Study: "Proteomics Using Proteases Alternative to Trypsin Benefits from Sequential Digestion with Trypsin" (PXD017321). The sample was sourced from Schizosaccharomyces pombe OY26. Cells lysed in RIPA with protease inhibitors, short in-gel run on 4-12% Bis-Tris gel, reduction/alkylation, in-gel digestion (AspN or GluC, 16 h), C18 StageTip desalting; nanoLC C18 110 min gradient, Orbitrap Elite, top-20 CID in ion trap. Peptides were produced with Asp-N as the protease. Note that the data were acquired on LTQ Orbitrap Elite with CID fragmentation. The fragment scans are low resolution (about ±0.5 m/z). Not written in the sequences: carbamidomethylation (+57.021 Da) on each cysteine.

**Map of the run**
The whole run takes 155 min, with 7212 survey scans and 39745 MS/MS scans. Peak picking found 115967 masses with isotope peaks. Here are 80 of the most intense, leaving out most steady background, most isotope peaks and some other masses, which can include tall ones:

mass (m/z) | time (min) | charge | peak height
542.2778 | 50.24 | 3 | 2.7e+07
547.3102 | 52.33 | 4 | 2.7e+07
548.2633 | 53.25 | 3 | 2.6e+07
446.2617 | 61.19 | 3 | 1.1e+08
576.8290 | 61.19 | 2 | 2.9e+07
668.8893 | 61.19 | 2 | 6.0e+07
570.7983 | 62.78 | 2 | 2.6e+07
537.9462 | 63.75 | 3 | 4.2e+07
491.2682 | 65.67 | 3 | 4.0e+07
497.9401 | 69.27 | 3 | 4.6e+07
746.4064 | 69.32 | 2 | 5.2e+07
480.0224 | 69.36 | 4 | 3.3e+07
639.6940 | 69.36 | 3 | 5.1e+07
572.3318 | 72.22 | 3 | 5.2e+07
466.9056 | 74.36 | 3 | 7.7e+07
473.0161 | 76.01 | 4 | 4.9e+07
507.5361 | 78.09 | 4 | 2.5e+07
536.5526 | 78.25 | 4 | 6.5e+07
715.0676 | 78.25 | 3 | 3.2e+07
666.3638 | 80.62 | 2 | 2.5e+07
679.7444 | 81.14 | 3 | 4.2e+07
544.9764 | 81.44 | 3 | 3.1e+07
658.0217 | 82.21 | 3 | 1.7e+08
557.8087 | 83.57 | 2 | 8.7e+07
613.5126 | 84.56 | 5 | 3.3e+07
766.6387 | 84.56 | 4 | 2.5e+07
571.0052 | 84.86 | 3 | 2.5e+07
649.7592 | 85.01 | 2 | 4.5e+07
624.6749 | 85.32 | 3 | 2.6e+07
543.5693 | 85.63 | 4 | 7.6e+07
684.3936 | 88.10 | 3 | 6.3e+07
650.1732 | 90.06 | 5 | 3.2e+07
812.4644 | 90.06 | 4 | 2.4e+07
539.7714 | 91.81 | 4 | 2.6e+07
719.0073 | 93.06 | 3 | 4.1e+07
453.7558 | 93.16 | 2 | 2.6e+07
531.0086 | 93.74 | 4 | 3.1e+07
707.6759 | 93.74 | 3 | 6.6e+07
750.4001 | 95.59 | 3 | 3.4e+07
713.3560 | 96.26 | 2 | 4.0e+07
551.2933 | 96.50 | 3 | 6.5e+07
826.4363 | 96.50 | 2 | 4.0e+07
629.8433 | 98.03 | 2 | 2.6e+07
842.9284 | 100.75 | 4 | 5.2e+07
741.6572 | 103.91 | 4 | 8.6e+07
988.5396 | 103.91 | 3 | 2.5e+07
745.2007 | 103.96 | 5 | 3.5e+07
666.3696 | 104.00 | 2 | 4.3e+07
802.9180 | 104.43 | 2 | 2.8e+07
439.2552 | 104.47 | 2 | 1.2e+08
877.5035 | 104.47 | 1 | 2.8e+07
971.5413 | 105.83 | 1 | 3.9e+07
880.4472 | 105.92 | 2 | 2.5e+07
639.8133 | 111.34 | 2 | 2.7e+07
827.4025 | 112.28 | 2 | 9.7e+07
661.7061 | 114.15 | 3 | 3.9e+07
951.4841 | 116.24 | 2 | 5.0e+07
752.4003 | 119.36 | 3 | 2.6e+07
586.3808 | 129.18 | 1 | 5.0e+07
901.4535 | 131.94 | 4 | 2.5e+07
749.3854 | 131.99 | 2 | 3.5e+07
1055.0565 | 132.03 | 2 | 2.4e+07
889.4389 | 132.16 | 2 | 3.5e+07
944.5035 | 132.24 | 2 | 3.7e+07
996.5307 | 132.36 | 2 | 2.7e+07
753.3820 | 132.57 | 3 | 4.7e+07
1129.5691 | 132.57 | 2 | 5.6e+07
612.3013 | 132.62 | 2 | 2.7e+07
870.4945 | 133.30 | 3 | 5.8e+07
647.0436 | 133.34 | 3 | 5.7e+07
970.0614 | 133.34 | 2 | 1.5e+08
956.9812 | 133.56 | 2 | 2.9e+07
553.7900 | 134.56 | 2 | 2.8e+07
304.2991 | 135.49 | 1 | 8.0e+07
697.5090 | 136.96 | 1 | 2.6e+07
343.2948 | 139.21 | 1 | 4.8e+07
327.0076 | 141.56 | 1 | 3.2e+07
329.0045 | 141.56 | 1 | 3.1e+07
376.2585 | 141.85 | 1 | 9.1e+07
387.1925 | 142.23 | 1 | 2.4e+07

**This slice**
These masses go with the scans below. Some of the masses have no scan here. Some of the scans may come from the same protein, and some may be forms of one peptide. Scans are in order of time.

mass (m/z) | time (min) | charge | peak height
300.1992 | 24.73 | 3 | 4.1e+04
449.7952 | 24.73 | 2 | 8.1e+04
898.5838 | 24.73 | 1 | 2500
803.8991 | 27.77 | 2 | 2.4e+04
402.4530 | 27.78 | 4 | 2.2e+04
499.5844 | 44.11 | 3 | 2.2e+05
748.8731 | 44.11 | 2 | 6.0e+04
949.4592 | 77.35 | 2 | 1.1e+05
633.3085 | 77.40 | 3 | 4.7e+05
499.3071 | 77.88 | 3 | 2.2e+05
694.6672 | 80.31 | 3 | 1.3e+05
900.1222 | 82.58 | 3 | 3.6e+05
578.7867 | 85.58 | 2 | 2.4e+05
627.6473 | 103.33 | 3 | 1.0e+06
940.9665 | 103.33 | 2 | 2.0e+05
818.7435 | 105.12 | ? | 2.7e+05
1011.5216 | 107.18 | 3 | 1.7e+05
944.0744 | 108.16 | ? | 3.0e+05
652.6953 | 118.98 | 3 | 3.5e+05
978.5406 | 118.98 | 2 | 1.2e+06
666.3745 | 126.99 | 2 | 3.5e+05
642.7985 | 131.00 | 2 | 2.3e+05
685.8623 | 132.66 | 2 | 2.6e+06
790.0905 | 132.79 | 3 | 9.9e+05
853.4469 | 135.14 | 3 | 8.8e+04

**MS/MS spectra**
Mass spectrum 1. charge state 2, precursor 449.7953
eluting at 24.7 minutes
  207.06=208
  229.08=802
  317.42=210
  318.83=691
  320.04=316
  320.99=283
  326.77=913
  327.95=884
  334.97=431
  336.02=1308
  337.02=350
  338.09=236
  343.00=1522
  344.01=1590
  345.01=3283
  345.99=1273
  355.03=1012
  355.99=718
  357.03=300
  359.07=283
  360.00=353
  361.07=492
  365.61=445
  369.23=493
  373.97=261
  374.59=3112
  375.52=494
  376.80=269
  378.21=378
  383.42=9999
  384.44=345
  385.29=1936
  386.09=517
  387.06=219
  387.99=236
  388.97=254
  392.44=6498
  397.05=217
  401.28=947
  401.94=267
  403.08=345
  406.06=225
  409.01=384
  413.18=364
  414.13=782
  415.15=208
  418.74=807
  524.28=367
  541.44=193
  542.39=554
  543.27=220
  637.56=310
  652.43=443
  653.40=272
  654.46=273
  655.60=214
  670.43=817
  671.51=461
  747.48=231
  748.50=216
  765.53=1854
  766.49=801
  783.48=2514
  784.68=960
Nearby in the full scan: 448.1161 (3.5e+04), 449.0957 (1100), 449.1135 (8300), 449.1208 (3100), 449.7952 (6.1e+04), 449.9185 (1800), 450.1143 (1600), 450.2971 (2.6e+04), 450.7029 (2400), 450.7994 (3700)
Interpretation: EKRKKLP, 90%
Fragment annotation:
- y2, 229.08
- y6²⁺, 385.29
- b3, 414.13
- b4, 542.39
- b5, 670.43
- b6, 783.48
- b6²⁺, 392.44
- b4-H2O, 524.28
- b5-H2O, 652.43
- b6-H2O, 765.53
- b6-H2O²⁺, 383.42
- b3 13C, 415.15
- b4 13C, 543.27
- b5 13C, 671.51

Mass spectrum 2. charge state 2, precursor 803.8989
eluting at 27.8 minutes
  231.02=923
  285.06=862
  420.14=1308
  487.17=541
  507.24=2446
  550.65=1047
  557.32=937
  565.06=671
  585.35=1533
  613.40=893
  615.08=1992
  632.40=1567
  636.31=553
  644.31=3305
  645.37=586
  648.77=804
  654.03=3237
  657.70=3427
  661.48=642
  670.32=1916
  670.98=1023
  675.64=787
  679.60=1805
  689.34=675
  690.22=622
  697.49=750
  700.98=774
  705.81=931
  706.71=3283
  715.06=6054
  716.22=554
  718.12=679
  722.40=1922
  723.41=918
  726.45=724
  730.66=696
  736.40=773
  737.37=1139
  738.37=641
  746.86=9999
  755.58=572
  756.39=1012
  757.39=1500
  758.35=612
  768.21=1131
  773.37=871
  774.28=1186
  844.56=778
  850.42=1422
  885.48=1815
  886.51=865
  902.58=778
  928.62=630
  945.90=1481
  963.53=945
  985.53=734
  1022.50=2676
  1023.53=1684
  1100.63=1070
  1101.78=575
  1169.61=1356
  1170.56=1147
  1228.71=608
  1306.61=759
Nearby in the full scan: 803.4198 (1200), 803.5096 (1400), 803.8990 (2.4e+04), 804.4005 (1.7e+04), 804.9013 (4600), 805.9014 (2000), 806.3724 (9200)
Interpretation: DGKHFHKLHKEAC, 99%
From: Probable oxygen-dependent coproporphyrinogen-III oxidase (hem13, Q9UTE2)
Fragment annotation:
- y4, 507.24
- y5, 644.31
- y6, 757.39
- y7, 885.48
- y8, 1022.50
- y9, 1169.61
- y10, 1306.61
- y10²⁺, 654.03
- y11²⁺, 718.12
- y12²⁺, 746.86
- b6, 722.40
- b7, 850.42
- b8, 963.53
- b9, 1100.63
- b10, 1228.71
- b10²⁺, 615.08
- b11²⁺, 679.60
- b12²⁺, 715.06
- y12-H2O²⁺, 737.37
- b4-H2O, 420.14
- a5, 557.32
- b5 or y9²⁺, 585.35
- y5 13C, 645.37
- b6 13C, 723.41
- y6 13C, 758.35
- y7 13C, 886.51
- y8 13C, 1023.53
- b9 13C, 1101.78
- y9 13C, 1170.56

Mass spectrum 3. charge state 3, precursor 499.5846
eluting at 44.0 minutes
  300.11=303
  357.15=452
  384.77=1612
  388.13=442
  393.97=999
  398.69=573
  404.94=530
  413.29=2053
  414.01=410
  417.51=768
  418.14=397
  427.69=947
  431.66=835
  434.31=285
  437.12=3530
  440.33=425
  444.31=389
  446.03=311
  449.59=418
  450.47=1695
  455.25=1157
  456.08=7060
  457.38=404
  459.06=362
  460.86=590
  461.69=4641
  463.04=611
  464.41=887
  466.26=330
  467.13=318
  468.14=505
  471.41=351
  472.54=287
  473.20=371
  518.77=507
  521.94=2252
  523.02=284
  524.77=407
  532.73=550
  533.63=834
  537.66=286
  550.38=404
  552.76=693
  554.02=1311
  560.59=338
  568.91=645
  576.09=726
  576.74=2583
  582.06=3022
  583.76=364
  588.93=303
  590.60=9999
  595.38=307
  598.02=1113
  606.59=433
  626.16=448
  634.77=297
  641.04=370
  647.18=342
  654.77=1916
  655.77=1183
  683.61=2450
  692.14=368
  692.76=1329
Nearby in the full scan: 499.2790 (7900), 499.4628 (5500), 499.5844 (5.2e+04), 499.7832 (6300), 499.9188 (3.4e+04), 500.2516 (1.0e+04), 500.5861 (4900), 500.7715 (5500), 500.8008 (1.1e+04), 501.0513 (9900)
Interpretation: DAVQRMRANHEGI, 95%
From: Probable oxygen-dependent coproporphyrinogen-III oxidase (hem13, Q9UTE2)
Fragment annotation:
- y4, 455.25
- y8²⁺, 464.41
- y12³⁺, 461.69
- b9²⁺, 521.94
- b10²⁺, 590.60
- b10³⁺, 393.97
- b11²⁺, 654.77
- b11³⁺, 437.12
- b12²⁺, 683.61
- b12³⁺ or b8-H2O²⁺, 456.08

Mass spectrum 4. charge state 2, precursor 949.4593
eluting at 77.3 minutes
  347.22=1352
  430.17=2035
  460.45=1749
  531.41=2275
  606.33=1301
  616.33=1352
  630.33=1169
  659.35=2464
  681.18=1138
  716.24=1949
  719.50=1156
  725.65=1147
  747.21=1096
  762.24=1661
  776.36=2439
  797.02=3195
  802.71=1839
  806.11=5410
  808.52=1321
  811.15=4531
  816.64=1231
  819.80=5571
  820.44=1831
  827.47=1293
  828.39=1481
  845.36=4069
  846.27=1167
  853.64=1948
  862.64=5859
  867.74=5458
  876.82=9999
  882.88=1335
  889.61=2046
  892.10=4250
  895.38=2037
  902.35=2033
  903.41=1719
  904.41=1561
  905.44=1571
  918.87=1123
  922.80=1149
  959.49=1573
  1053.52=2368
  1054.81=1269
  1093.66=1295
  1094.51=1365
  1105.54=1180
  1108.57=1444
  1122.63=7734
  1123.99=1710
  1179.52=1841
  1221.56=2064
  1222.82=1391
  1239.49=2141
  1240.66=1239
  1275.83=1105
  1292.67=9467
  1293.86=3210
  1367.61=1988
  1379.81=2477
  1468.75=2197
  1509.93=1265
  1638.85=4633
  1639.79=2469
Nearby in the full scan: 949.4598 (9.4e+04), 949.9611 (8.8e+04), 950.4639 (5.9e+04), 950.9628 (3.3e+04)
Interpretation: DKWTKGEGGYGISCVIQ, 99%
From: Probable oxygen-dependent coproporphyrinogen-III oxidase (hem13, Q9UTE2)
Fragment annotation:
- y5, 606.33
- y6, 719.50
- y7, 776.36
- y10, 1053.52
- y12, 1239.49
- y13, 1367.61
- y14, 1468.75
- y16²⁺, 892.10
- b3, 430.17
- b4, 531.41
- b5, 659.35
- b6, 716.24
- b7, 845.36
- b8, 902.35
- b9, 959.49
- b10, 1122.63
- b11, 1179.52
- b12, 1292.67
- b13, 1379.81
- b15, 1638.85
- b15²⁺, 819.80
- b16²⁺, 876.82
- y12-H2O, 1221.56
- b7-H2O, 827.47
- b7-NH3, 828.39
- b10-NH3, 1105.54
- b7 13C, 846.27
- y12 13C, 1240.66
- b12 13C, 1293.86
- b15 13C, 1639.79

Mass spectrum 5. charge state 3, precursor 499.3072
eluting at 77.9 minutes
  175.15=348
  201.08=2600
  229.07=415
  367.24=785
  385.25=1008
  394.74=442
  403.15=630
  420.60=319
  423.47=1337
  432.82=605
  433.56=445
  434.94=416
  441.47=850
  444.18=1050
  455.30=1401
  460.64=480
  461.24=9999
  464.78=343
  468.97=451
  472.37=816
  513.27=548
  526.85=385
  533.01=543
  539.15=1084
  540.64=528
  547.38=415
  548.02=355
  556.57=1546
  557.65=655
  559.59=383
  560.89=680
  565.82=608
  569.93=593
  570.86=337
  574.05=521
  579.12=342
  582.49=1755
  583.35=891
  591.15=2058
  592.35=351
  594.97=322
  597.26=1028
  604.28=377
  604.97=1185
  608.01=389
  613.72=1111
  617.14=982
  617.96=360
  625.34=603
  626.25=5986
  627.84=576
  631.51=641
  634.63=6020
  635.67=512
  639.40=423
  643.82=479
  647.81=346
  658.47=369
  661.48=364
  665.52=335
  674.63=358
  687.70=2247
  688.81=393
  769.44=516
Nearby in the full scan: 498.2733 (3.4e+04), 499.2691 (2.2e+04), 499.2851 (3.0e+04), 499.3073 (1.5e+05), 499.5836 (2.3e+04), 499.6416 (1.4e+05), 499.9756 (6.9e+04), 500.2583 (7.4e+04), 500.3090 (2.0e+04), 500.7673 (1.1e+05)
Interpretation: DLSSVIPRRIALR, 98%
From: ERAD-associated E3 ubiquitin-protein ligase hrd1 (hrd1, O74757)
Fragment annotation:
- y1, 175.15
- y4, 472.37
- y9²⁺, 547.38
- y10²⁺, 591.15
- y11²⁺, 634.63
- y11³⁺, 423.47
- y12³⁺, 461.24
- b2, 229.07
- b4, 403.15
- b11²⁺, 604.97
- b4-H2O, 385.25
- b6-H2O, 597.26
- a2, 201.08
- y7²⁺ or b12³⁺, 441.47
- y4-NH3 or y12-H2O³⁺, 455.30

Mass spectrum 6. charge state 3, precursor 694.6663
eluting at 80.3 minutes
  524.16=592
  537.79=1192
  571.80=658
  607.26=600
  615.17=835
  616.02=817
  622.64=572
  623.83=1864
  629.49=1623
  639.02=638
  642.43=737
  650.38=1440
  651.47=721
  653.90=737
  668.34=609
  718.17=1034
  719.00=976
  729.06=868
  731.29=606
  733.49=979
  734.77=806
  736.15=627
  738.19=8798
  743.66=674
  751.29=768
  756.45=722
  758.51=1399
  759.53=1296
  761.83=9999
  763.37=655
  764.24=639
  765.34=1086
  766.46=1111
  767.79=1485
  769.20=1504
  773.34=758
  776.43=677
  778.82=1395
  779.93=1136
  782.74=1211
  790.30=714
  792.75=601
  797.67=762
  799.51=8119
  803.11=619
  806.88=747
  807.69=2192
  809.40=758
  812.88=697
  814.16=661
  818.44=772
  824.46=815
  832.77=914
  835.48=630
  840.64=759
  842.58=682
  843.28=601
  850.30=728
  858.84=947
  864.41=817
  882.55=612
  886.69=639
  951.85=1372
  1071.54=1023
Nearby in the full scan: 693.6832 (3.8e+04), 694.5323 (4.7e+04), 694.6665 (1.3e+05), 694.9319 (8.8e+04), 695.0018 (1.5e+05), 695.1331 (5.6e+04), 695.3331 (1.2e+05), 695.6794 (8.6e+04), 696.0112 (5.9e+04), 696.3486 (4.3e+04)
Interpretation: not identified

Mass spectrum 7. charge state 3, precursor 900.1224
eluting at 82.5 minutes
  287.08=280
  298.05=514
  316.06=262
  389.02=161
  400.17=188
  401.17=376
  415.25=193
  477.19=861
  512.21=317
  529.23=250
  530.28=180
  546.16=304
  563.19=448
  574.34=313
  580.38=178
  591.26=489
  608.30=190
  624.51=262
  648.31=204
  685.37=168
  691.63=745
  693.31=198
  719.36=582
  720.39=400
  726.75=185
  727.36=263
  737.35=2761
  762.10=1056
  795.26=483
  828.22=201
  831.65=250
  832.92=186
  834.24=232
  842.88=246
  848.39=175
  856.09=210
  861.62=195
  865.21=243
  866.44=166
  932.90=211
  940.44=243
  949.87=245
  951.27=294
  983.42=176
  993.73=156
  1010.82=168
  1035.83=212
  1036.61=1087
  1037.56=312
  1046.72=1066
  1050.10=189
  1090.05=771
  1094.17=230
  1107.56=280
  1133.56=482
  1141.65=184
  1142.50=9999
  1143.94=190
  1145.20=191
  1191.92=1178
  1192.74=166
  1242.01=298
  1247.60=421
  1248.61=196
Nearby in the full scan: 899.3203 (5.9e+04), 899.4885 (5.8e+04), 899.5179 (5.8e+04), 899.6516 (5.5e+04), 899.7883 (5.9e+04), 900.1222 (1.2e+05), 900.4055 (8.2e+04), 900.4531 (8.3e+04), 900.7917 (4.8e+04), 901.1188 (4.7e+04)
Interpretation: no peptide assigned

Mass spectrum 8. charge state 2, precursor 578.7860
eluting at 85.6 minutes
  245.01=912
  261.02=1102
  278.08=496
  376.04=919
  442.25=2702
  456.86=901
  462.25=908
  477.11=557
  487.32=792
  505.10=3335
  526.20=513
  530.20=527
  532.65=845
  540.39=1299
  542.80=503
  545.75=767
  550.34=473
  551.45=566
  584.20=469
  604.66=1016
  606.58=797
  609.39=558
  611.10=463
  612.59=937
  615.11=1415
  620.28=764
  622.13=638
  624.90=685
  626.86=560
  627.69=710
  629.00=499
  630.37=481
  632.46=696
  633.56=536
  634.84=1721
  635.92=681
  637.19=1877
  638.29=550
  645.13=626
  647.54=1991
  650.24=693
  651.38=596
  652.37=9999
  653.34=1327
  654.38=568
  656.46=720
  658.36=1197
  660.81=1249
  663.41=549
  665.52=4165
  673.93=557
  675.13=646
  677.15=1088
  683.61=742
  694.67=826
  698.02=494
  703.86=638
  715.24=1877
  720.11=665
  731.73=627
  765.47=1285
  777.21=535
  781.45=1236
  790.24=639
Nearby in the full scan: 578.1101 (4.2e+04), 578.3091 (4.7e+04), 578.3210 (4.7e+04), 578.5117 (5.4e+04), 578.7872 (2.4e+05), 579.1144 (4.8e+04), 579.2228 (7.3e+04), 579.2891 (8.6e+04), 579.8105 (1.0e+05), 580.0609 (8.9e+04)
Interpretation: DEMEPLPRGL, 95%
From: ERAD-associated E3 ubiquitin-protein ligase hrd1 (hrd1, O74757)
Fragment annotation:
- y4, 442.25
- y6, 652.37
- y7, 781.45
- y8²⁺, 456.86
- b2, 245.01
- b3, 376.04
- b4, 505.10
- b6, 715.24
- b5-H2O, 584.20
- a4, 477.11
- y6 13C, 653.34

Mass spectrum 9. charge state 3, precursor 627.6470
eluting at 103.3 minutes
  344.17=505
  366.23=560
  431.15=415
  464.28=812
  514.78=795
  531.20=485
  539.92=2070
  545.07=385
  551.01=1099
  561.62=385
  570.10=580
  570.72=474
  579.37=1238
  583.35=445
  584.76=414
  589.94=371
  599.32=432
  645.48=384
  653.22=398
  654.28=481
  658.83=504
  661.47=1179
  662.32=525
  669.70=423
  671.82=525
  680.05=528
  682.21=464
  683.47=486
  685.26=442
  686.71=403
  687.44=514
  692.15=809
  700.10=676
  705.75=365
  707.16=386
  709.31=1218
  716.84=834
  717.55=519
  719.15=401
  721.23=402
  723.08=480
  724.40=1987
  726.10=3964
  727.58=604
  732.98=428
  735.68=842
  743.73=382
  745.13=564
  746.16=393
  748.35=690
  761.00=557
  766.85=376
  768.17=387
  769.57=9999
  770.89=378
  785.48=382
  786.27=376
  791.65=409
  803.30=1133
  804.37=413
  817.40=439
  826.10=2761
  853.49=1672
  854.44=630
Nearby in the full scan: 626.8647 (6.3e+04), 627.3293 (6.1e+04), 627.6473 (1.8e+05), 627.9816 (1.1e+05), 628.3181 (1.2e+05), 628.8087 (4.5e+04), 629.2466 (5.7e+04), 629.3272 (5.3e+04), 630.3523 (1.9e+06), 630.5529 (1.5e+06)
Interpretation: DDLSEKDPQELFAFVK, 99%
From: Probable oxygen-dependent coproporphyrinogen-III oxidase (hem13, Q9UTE2)
Fragment annotation:
- y4, 464.28
- y6, 724.40
- y7, 853.49
- y9²⁺, 539.92
- y11²⁺, 661.47
- y12²⁺, 726.10
- y13²⁺, 769.57
- y14²⁺, 826.10
- y14³⁺, 551.01
- b3, 344.17
- b4, 431.15
- b7, 803.30
- b10²⁺, 579.37
- b12²⁺, 709.31
- y12-H2O²⁺, 716.84
- b7 13C, 804.37
- y7 13C, 854.44

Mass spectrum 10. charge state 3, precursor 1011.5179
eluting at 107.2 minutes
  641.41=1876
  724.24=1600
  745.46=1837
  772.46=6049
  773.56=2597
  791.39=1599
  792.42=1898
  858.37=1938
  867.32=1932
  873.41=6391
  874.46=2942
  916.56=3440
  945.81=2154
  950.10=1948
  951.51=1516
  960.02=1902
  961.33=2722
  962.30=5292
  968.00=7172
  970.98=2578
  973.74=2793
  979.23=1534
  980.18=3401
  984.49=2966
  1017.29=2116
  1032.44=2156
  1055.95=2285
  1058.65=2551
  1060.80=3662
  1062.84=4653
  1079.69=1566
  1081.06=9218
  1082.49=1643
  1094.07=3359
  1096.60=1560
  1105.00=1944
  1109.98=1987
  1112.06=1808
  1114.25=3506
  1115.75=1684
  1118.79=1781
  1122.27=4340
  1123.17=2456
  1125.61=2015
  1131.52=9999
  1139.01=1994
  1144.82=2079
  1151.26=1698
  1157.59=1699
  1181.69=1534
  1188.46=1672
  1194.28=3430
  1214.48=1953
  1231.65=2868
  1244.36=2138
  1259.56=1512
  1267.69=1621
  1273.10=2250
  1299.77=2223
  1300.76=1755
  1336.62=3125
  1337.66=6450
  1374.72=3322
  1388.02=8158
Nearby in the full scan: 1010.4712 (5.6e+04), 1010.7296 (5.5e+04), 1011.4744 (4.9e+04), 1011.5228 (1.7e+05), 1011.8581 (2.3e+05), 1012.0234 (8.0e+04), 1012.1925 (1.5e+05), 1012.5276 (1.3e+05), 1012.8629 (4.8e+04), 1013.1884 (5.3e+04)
Interpretation: DGIPEGSRLSTTFTSLAGQLQTPEGKTQL, 90%
From: Putative voltage-gated potassium channel subunit beta (SPCC965.06, O59826)
Fragment annotation:
- y7, 772.46
- y8, 873.41
- y12, 1299.77
- y26³⁺, 916.56
- b12, 1214.48
- b17²⁺, 867.32
- b19²⁺, 960.02
- b22²⁺, 1131.52
- b24²⁺, 1244.36
- b26²⁺, 1336.62
- b28³⁺, 968.00
- y9-NH3 or a10, 984.49
- y10-H2O or b11-NH3, 1096.60
- y7 13C, 773.56
- y8 13C, 874.46
- y12 13C, 1300.76

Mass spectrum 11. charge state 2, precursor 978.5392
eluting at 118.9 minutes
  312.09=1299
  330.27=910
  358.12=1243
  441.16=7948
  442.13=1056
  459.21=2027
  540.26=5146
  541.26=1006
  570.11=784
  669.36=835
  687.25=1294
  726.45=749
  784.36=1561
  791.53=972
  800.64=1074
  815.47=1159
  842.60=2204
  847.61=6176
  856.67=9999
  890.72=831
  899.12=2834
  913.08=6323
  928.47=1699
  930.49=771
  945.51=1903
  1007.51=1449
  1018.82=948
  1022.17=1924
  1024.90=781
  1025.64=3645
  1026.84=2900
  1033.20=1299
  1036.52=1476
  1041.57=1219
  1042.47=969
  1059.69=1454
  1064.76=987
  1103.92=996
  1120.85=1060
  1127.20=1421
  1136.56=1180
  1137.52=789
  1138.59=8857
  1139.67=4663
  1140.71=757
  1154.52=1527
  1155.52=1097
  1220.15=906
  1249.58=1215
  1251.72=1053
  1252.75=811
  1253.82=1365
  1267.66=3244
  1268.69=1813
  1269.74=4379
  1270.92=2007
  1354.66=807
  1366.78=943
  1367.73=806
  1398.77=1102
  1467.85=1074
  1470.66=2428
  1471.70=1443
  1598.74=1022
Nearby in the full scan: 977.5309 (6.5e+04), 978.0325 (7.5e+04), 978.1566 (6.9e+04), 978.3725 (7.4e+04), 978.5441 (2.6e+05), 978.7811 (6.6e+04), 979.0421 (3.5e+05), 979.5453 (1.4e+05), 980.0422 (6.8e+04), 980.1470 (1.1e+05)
Interpretation: [+42.0106]-SDITVEPIGKQMEKLIL, 95%
From: Probable oxygen-dependent coproporphyrinogen-III oxidase (hem13, Q9UTE2)
Fragment annotation:
- y9, 1059.69
- y11, 1269.74
- y12, 1398.77
- b3, 358.12
- b4, 459.21
- b6, 687.25
- b7, 784.36
- b13, 1470.66
- b14, 1598.74
- b16²⁺, 913.08
- y9-H2O, 1041.57
- y11-H2O, 1251.72
- b4-H2O, 441.16
- b5-H2O, 540.26
- b6-H2O, 669.36
- a3, 330.27
- y15-H2O²⁺ or b15-H2O²⁺, 847.61
- y15²⁺ or b15²⁺, 856.67
- b4-H2O 13C, 442.13
- b5-H2O 13C, 541.26
- y9-H2O 13C, 1042.47
- y11 13C, 1270.92
- b13 13C, 1471.70

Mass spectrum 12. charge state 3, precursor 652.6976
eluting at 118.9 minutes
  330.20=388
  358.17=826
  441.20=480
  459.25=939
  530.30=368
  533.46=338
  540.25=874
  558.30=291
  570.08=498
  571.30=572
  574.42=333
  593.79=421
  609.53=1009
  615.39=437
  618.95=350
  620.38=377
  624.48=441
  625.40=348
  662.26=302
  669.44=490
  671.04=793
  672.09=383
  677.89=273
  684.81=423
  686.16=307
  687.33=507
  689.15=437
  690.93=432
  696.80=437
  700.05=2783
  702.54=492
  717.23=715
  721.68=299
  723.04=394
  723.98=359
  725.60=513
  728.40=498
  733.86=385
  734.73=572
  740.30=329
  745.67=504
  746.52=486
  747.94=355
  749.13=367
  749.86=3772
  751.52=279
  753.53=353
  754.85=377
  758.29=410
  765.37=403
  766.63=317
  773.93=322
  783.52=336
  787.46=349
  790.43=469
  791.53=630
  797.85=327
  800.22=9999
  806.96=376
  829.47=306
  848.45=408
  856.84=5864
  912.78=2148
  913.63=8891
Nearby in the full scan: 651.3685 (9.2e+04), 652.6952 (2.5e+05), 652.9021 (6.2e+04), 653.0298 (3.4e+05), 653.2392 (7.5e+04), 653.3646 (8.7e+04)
The same neutral mass as scan 11, at another charge and at about the same time. Recurring here: that scan's b3, b4, b6 and b16²⁺.
Interpretation: [+42.0106]-SDITVEPIGKQMEKLIL, 99%
From: Probable oxygen-dependent coproporphyrinogen-III oxidase (hem13, Q9UTE2)
Fragment annotation:
- y5, 615.39
- y12²⁺, 700.05
- y13²⁺, 749.86
- b3, 358.17
- b4, 459.25
- b5, 558.30
- b6, 687.33
- b16²⁺, 912.78
- b5-H2O, 540.25
- a3, 330.20
- y14²⁺ or b14²⁺, 800.22
- y15²⁺ or b15²⁺, 856.84

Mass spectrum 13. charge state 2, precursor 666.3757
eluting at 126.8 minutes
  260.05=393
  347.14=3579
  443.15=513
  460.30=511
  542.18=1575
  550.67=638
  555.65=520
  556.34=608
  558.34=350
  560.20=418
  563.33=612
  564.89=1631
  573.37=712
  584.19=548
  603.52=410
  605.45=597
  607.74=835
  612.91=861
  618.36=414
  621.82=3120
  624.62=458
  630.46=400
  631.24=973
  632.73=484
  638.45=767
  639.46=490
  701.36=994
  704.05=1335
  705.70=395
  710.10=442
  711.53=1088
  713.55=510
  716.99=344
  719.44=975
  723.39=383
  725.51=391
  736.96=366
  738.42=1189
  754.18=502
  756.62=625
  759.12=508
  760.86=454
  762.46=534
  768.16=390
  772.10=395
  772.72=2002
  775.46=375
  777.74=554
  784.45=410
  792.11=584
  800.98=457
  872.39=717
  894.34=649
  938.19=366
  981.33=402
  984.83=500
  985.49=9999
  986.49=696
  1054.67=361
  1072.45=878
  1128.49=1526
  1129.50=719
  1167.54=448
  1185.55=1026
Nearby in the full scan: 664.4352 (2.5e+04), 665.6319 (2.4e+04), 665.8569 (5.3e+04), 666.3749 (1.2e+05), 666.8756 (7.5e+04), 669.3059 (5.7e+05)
Interpretation: [+42.0106]-STETVAKLLSLQ, 99%
From: Protein urg3 (urg3, Q9US42)
Fragment annotation:
- y2, 260.05
- y3, 347.14
- y4, 460.30
- y5, 573.37
- y6, 701.36
- b5, 560.20
- b6, 631.24
- b8, 872.39
- b9, 985.49
- b10, 1072.45
- b11, 1185.55
- y5-NH3, 556.34
- b5-H2O, 542.18
- b11-H2O, 1167.54
- b9 13C, 986.49

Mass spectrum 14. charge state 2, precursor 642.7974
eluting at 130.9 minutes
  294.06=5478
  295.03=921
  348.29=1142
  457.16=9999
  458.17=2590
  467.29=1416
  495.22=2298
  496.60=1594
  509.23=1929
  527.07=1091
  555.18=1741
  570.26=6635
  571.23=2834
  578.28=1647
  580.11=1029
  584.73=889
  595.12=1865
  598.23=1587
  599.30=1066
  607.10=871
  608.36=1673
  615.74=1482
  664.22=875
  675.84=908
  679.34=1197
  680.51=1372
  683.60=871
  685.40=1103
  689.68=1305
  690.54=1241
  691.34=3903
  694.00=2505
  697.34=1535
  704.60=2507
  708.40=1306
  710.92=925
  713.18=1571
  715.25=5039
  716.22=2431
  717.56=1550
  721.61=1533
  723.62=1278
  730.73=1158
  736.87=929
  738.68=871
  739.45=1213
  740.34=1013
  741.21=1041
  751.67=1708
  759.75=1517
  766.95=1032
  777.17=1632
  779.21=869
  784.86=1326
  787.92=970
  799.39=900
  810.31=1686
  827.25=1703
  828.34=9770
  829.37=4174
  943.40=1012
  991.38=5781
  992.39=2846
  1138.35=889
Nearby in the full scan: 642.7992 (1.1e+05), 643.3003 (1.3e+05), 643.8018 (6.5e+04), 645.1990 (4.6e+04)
Interpretation: DAPSSWALYFQ, 99%
From: Cytochrome c oxidase subunit 2 (cox2, P21534)
Fragment annotation:
- y2, 294.06
- y3, 457.16
- y4, 570.26
- y6, 827.25
- b7, 715.25
- b8, 828.34
- b9, 991.38
- b7-H2O, 697.34
- b8-H2O or y6-NH3, 810.31
- y4 13C, 571.23
- b7 13C, 716.22
- b8 13C, 829.37
- b9 13C, 992.39

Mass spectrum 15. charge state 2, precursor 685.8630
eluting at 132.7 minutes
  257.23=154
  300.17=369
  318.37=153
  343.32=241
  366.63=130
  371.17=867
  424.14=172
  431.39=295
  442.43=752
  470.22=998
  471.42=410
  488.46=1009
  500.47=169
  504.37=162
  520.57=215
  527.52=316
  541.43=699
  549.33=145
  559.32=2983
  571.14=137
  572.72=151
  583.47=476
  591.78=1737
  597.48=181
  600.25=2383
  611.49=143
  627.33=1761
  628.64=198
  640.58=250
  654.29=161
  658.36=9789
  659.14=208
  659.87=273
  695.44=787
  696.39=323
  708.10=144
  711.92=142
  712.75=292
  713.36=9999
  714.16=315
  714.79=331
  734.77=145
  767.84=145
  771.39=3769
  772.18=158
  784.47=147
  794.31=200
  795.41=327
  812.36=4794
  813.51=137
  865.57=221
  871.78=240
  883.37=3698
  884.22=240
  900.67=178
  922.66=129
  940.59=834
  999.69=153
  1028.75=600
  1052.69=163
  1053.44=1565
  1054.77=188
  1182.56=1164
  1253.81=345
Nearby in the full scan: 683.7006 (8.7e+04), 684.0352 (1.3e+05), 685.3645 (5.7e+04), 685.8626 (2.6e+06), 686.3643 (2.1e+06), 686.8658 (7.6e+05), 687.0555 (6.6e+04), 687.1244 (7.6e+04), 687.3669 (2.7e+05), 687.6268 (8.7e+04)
Interpretation: DVQQEIVAGLEAV, 99%
From: Probable oxygen-dependent coproporphyrinogen-III oxidase (hem13, Q9UTE2)
Fragment annotation:
- y4, 431.39
- y5, 488.46
- y6, 559.32
- y7, 658.36
- y8, 771.39
- y10, 1028.75
- b3, 343.32
- b5, 600.25
- b6, 713.36
- b7, 812.36
- b8, 883.37
- b9, 940.59
- b10, 1053.44
- b11, 1182.56
- b12, 1253.81
- y3-H2O, 300.17
- y5-H2O, 470.22
- y6-H2O, 541.43
- b6-H2O, 695.44
- b7-NH3, 795.41
- b8-H2O, 865.57
- y5-H2O 13C, 471.42
- b7 13C, 813.51
- b8 13C, 884.22

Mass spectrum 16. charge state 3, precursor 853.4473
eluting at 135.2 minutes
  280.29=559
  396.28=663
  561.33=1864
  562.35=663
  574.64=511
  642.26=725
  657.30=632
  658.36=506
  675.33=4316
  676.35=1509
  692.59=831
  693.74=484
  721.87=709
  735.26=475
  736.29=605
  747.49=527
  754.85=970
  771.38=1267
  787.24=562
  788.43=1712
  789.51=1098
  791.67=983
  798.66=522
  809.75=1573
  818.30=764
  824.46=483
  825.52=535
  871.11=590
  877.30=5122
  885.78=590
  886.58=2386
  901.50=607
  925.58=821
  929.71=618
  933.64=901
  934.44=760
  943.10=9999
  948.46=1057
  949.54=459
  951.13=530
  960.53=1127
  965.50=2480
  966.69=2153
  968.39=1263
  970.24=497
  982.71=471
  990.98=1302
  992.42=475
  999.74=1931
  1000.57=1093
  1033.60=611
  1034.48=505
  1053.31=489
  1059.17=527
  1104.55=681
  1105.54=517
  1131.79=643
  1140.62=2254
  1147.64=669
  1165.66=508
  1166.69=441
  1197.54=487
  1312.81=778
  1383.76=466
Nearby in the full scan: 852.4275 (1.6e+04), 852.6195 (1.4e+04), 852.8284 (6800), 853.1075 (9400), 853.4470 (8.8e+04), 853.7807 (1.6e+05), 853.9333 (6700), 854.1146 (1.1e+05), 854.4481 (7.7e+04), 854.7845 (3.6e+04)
Interpretation: DGLQNNPLISIFASQTAINPLANF, 90%
From: mRNA cleavage and polyadenylation specificity factor complex subunit pta1 (pta1, Q10222)
Fragment annotation:
- y5, 561.33
- y6, 675.33
- y7, 788.43
- y9, 960.53
- b6, 642.26
- b9, 965.50
- b11, 1165.66
- b12, 1312.81
- b13, 1383.76
- b13²⁺, 692.59
- b19²⁺, 999.74
- b21²⁺, 1104.55
- y7-NH3, 771.38
- b4-H2O, 396.28
- b9-NH3, 948.46
- b11-H2O, 1147.64
- b17-H2O²⁺, 877.30
- b18-H2O²⁺, 933.64
- a8, 824.46
- b19-H2O²⁺ or b19-NH3²⁺, 990.98
- y5 13C, 562.35
- y6 13C, 676.35
- y7 13C, 789.51
- b9-NH3 13C, 949.54
- b11 13C, 1166.69

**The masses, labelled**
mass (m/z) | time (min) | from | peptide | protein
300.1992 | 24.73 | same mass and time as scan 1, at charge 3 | EKRKKLP | -
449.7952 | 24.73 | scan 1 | EKRKKLP | -
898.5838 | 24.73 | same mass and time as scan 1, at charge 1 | EKRKKLP | -
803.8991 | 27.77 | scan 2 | DGKHFHKLHKEAC | hem13
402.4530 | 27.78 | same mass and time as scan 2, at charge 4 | DGKHFHKLHKEAC | hem13
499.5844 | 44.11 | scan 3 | DAVQRMRANHEGI | hem13
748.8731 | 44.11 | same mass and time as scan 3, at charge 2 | DAVQRMRANHEGI | hem13
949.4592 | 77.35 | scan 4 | DKWTKGEGGYGISCVIQ | hem13
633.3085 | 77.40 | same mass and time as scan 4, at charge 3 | DKWTKGEGGYGISCVIQ | hem13
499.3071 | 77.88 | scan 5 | DLSSVIPRRIALR | hrd1
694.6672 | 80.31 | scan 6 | unknown | -
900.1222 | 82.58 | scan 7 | unknown | -
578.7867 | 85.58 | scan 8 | DEMEPLPRGL | hrd1
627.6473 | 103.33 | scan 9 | DDLSEKDPQELFAFVK | hem13
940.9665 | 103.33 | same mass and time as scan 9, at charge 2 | DDLSEKDPQELFAFVK | hem13
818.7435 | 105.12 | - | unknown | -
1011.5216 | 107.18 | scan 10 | DGIPEGSRLSTTFTSLAGQLQTPEGKTQL | SPCC965.06
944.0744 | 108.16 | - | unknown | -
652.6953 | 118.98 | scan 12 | [+42.0106]-SDITVEPIGKQMEKLIL | hem13
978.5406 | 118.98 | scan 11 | [+42.0106]-SDITVEPIGKQMEKLIL | hem13
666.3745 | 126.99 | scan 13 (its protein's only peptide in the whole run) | [+42.0106]-STETVAKLLSLQ | urg3 (rests on one peptide)
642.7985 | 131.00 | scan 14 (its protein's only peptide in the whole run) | DAPSSWALYFQ | cox2 (rests on one peptide)
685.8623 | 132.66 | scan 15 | DVQQEIVAGLEAV | hem13
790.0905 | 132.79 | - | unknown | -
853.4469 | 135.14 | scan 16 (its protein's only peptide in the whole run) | DGLQNNPLISIFASQTAINPLANF | pta1 (rests on one peptide)

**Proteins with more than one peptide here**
- Scans 2, 3, 4, 9, 11, 12 and 15: 6 peptides of Probable oxygen-dependent coproporphyrinogen-III oxidase (hem13, Q9UTE2). These scans cover residues 2-31, 39-55, 77-89, 152-164 and 200-215 of its 312 residues.
- Scans 5 and 8: 2 peptides of ERAD-associated E3 ubiquitin-protein ligase hrd1 (hrd1, O74757). These scans cover residues 310-319 and 425-437 of its 677 residues.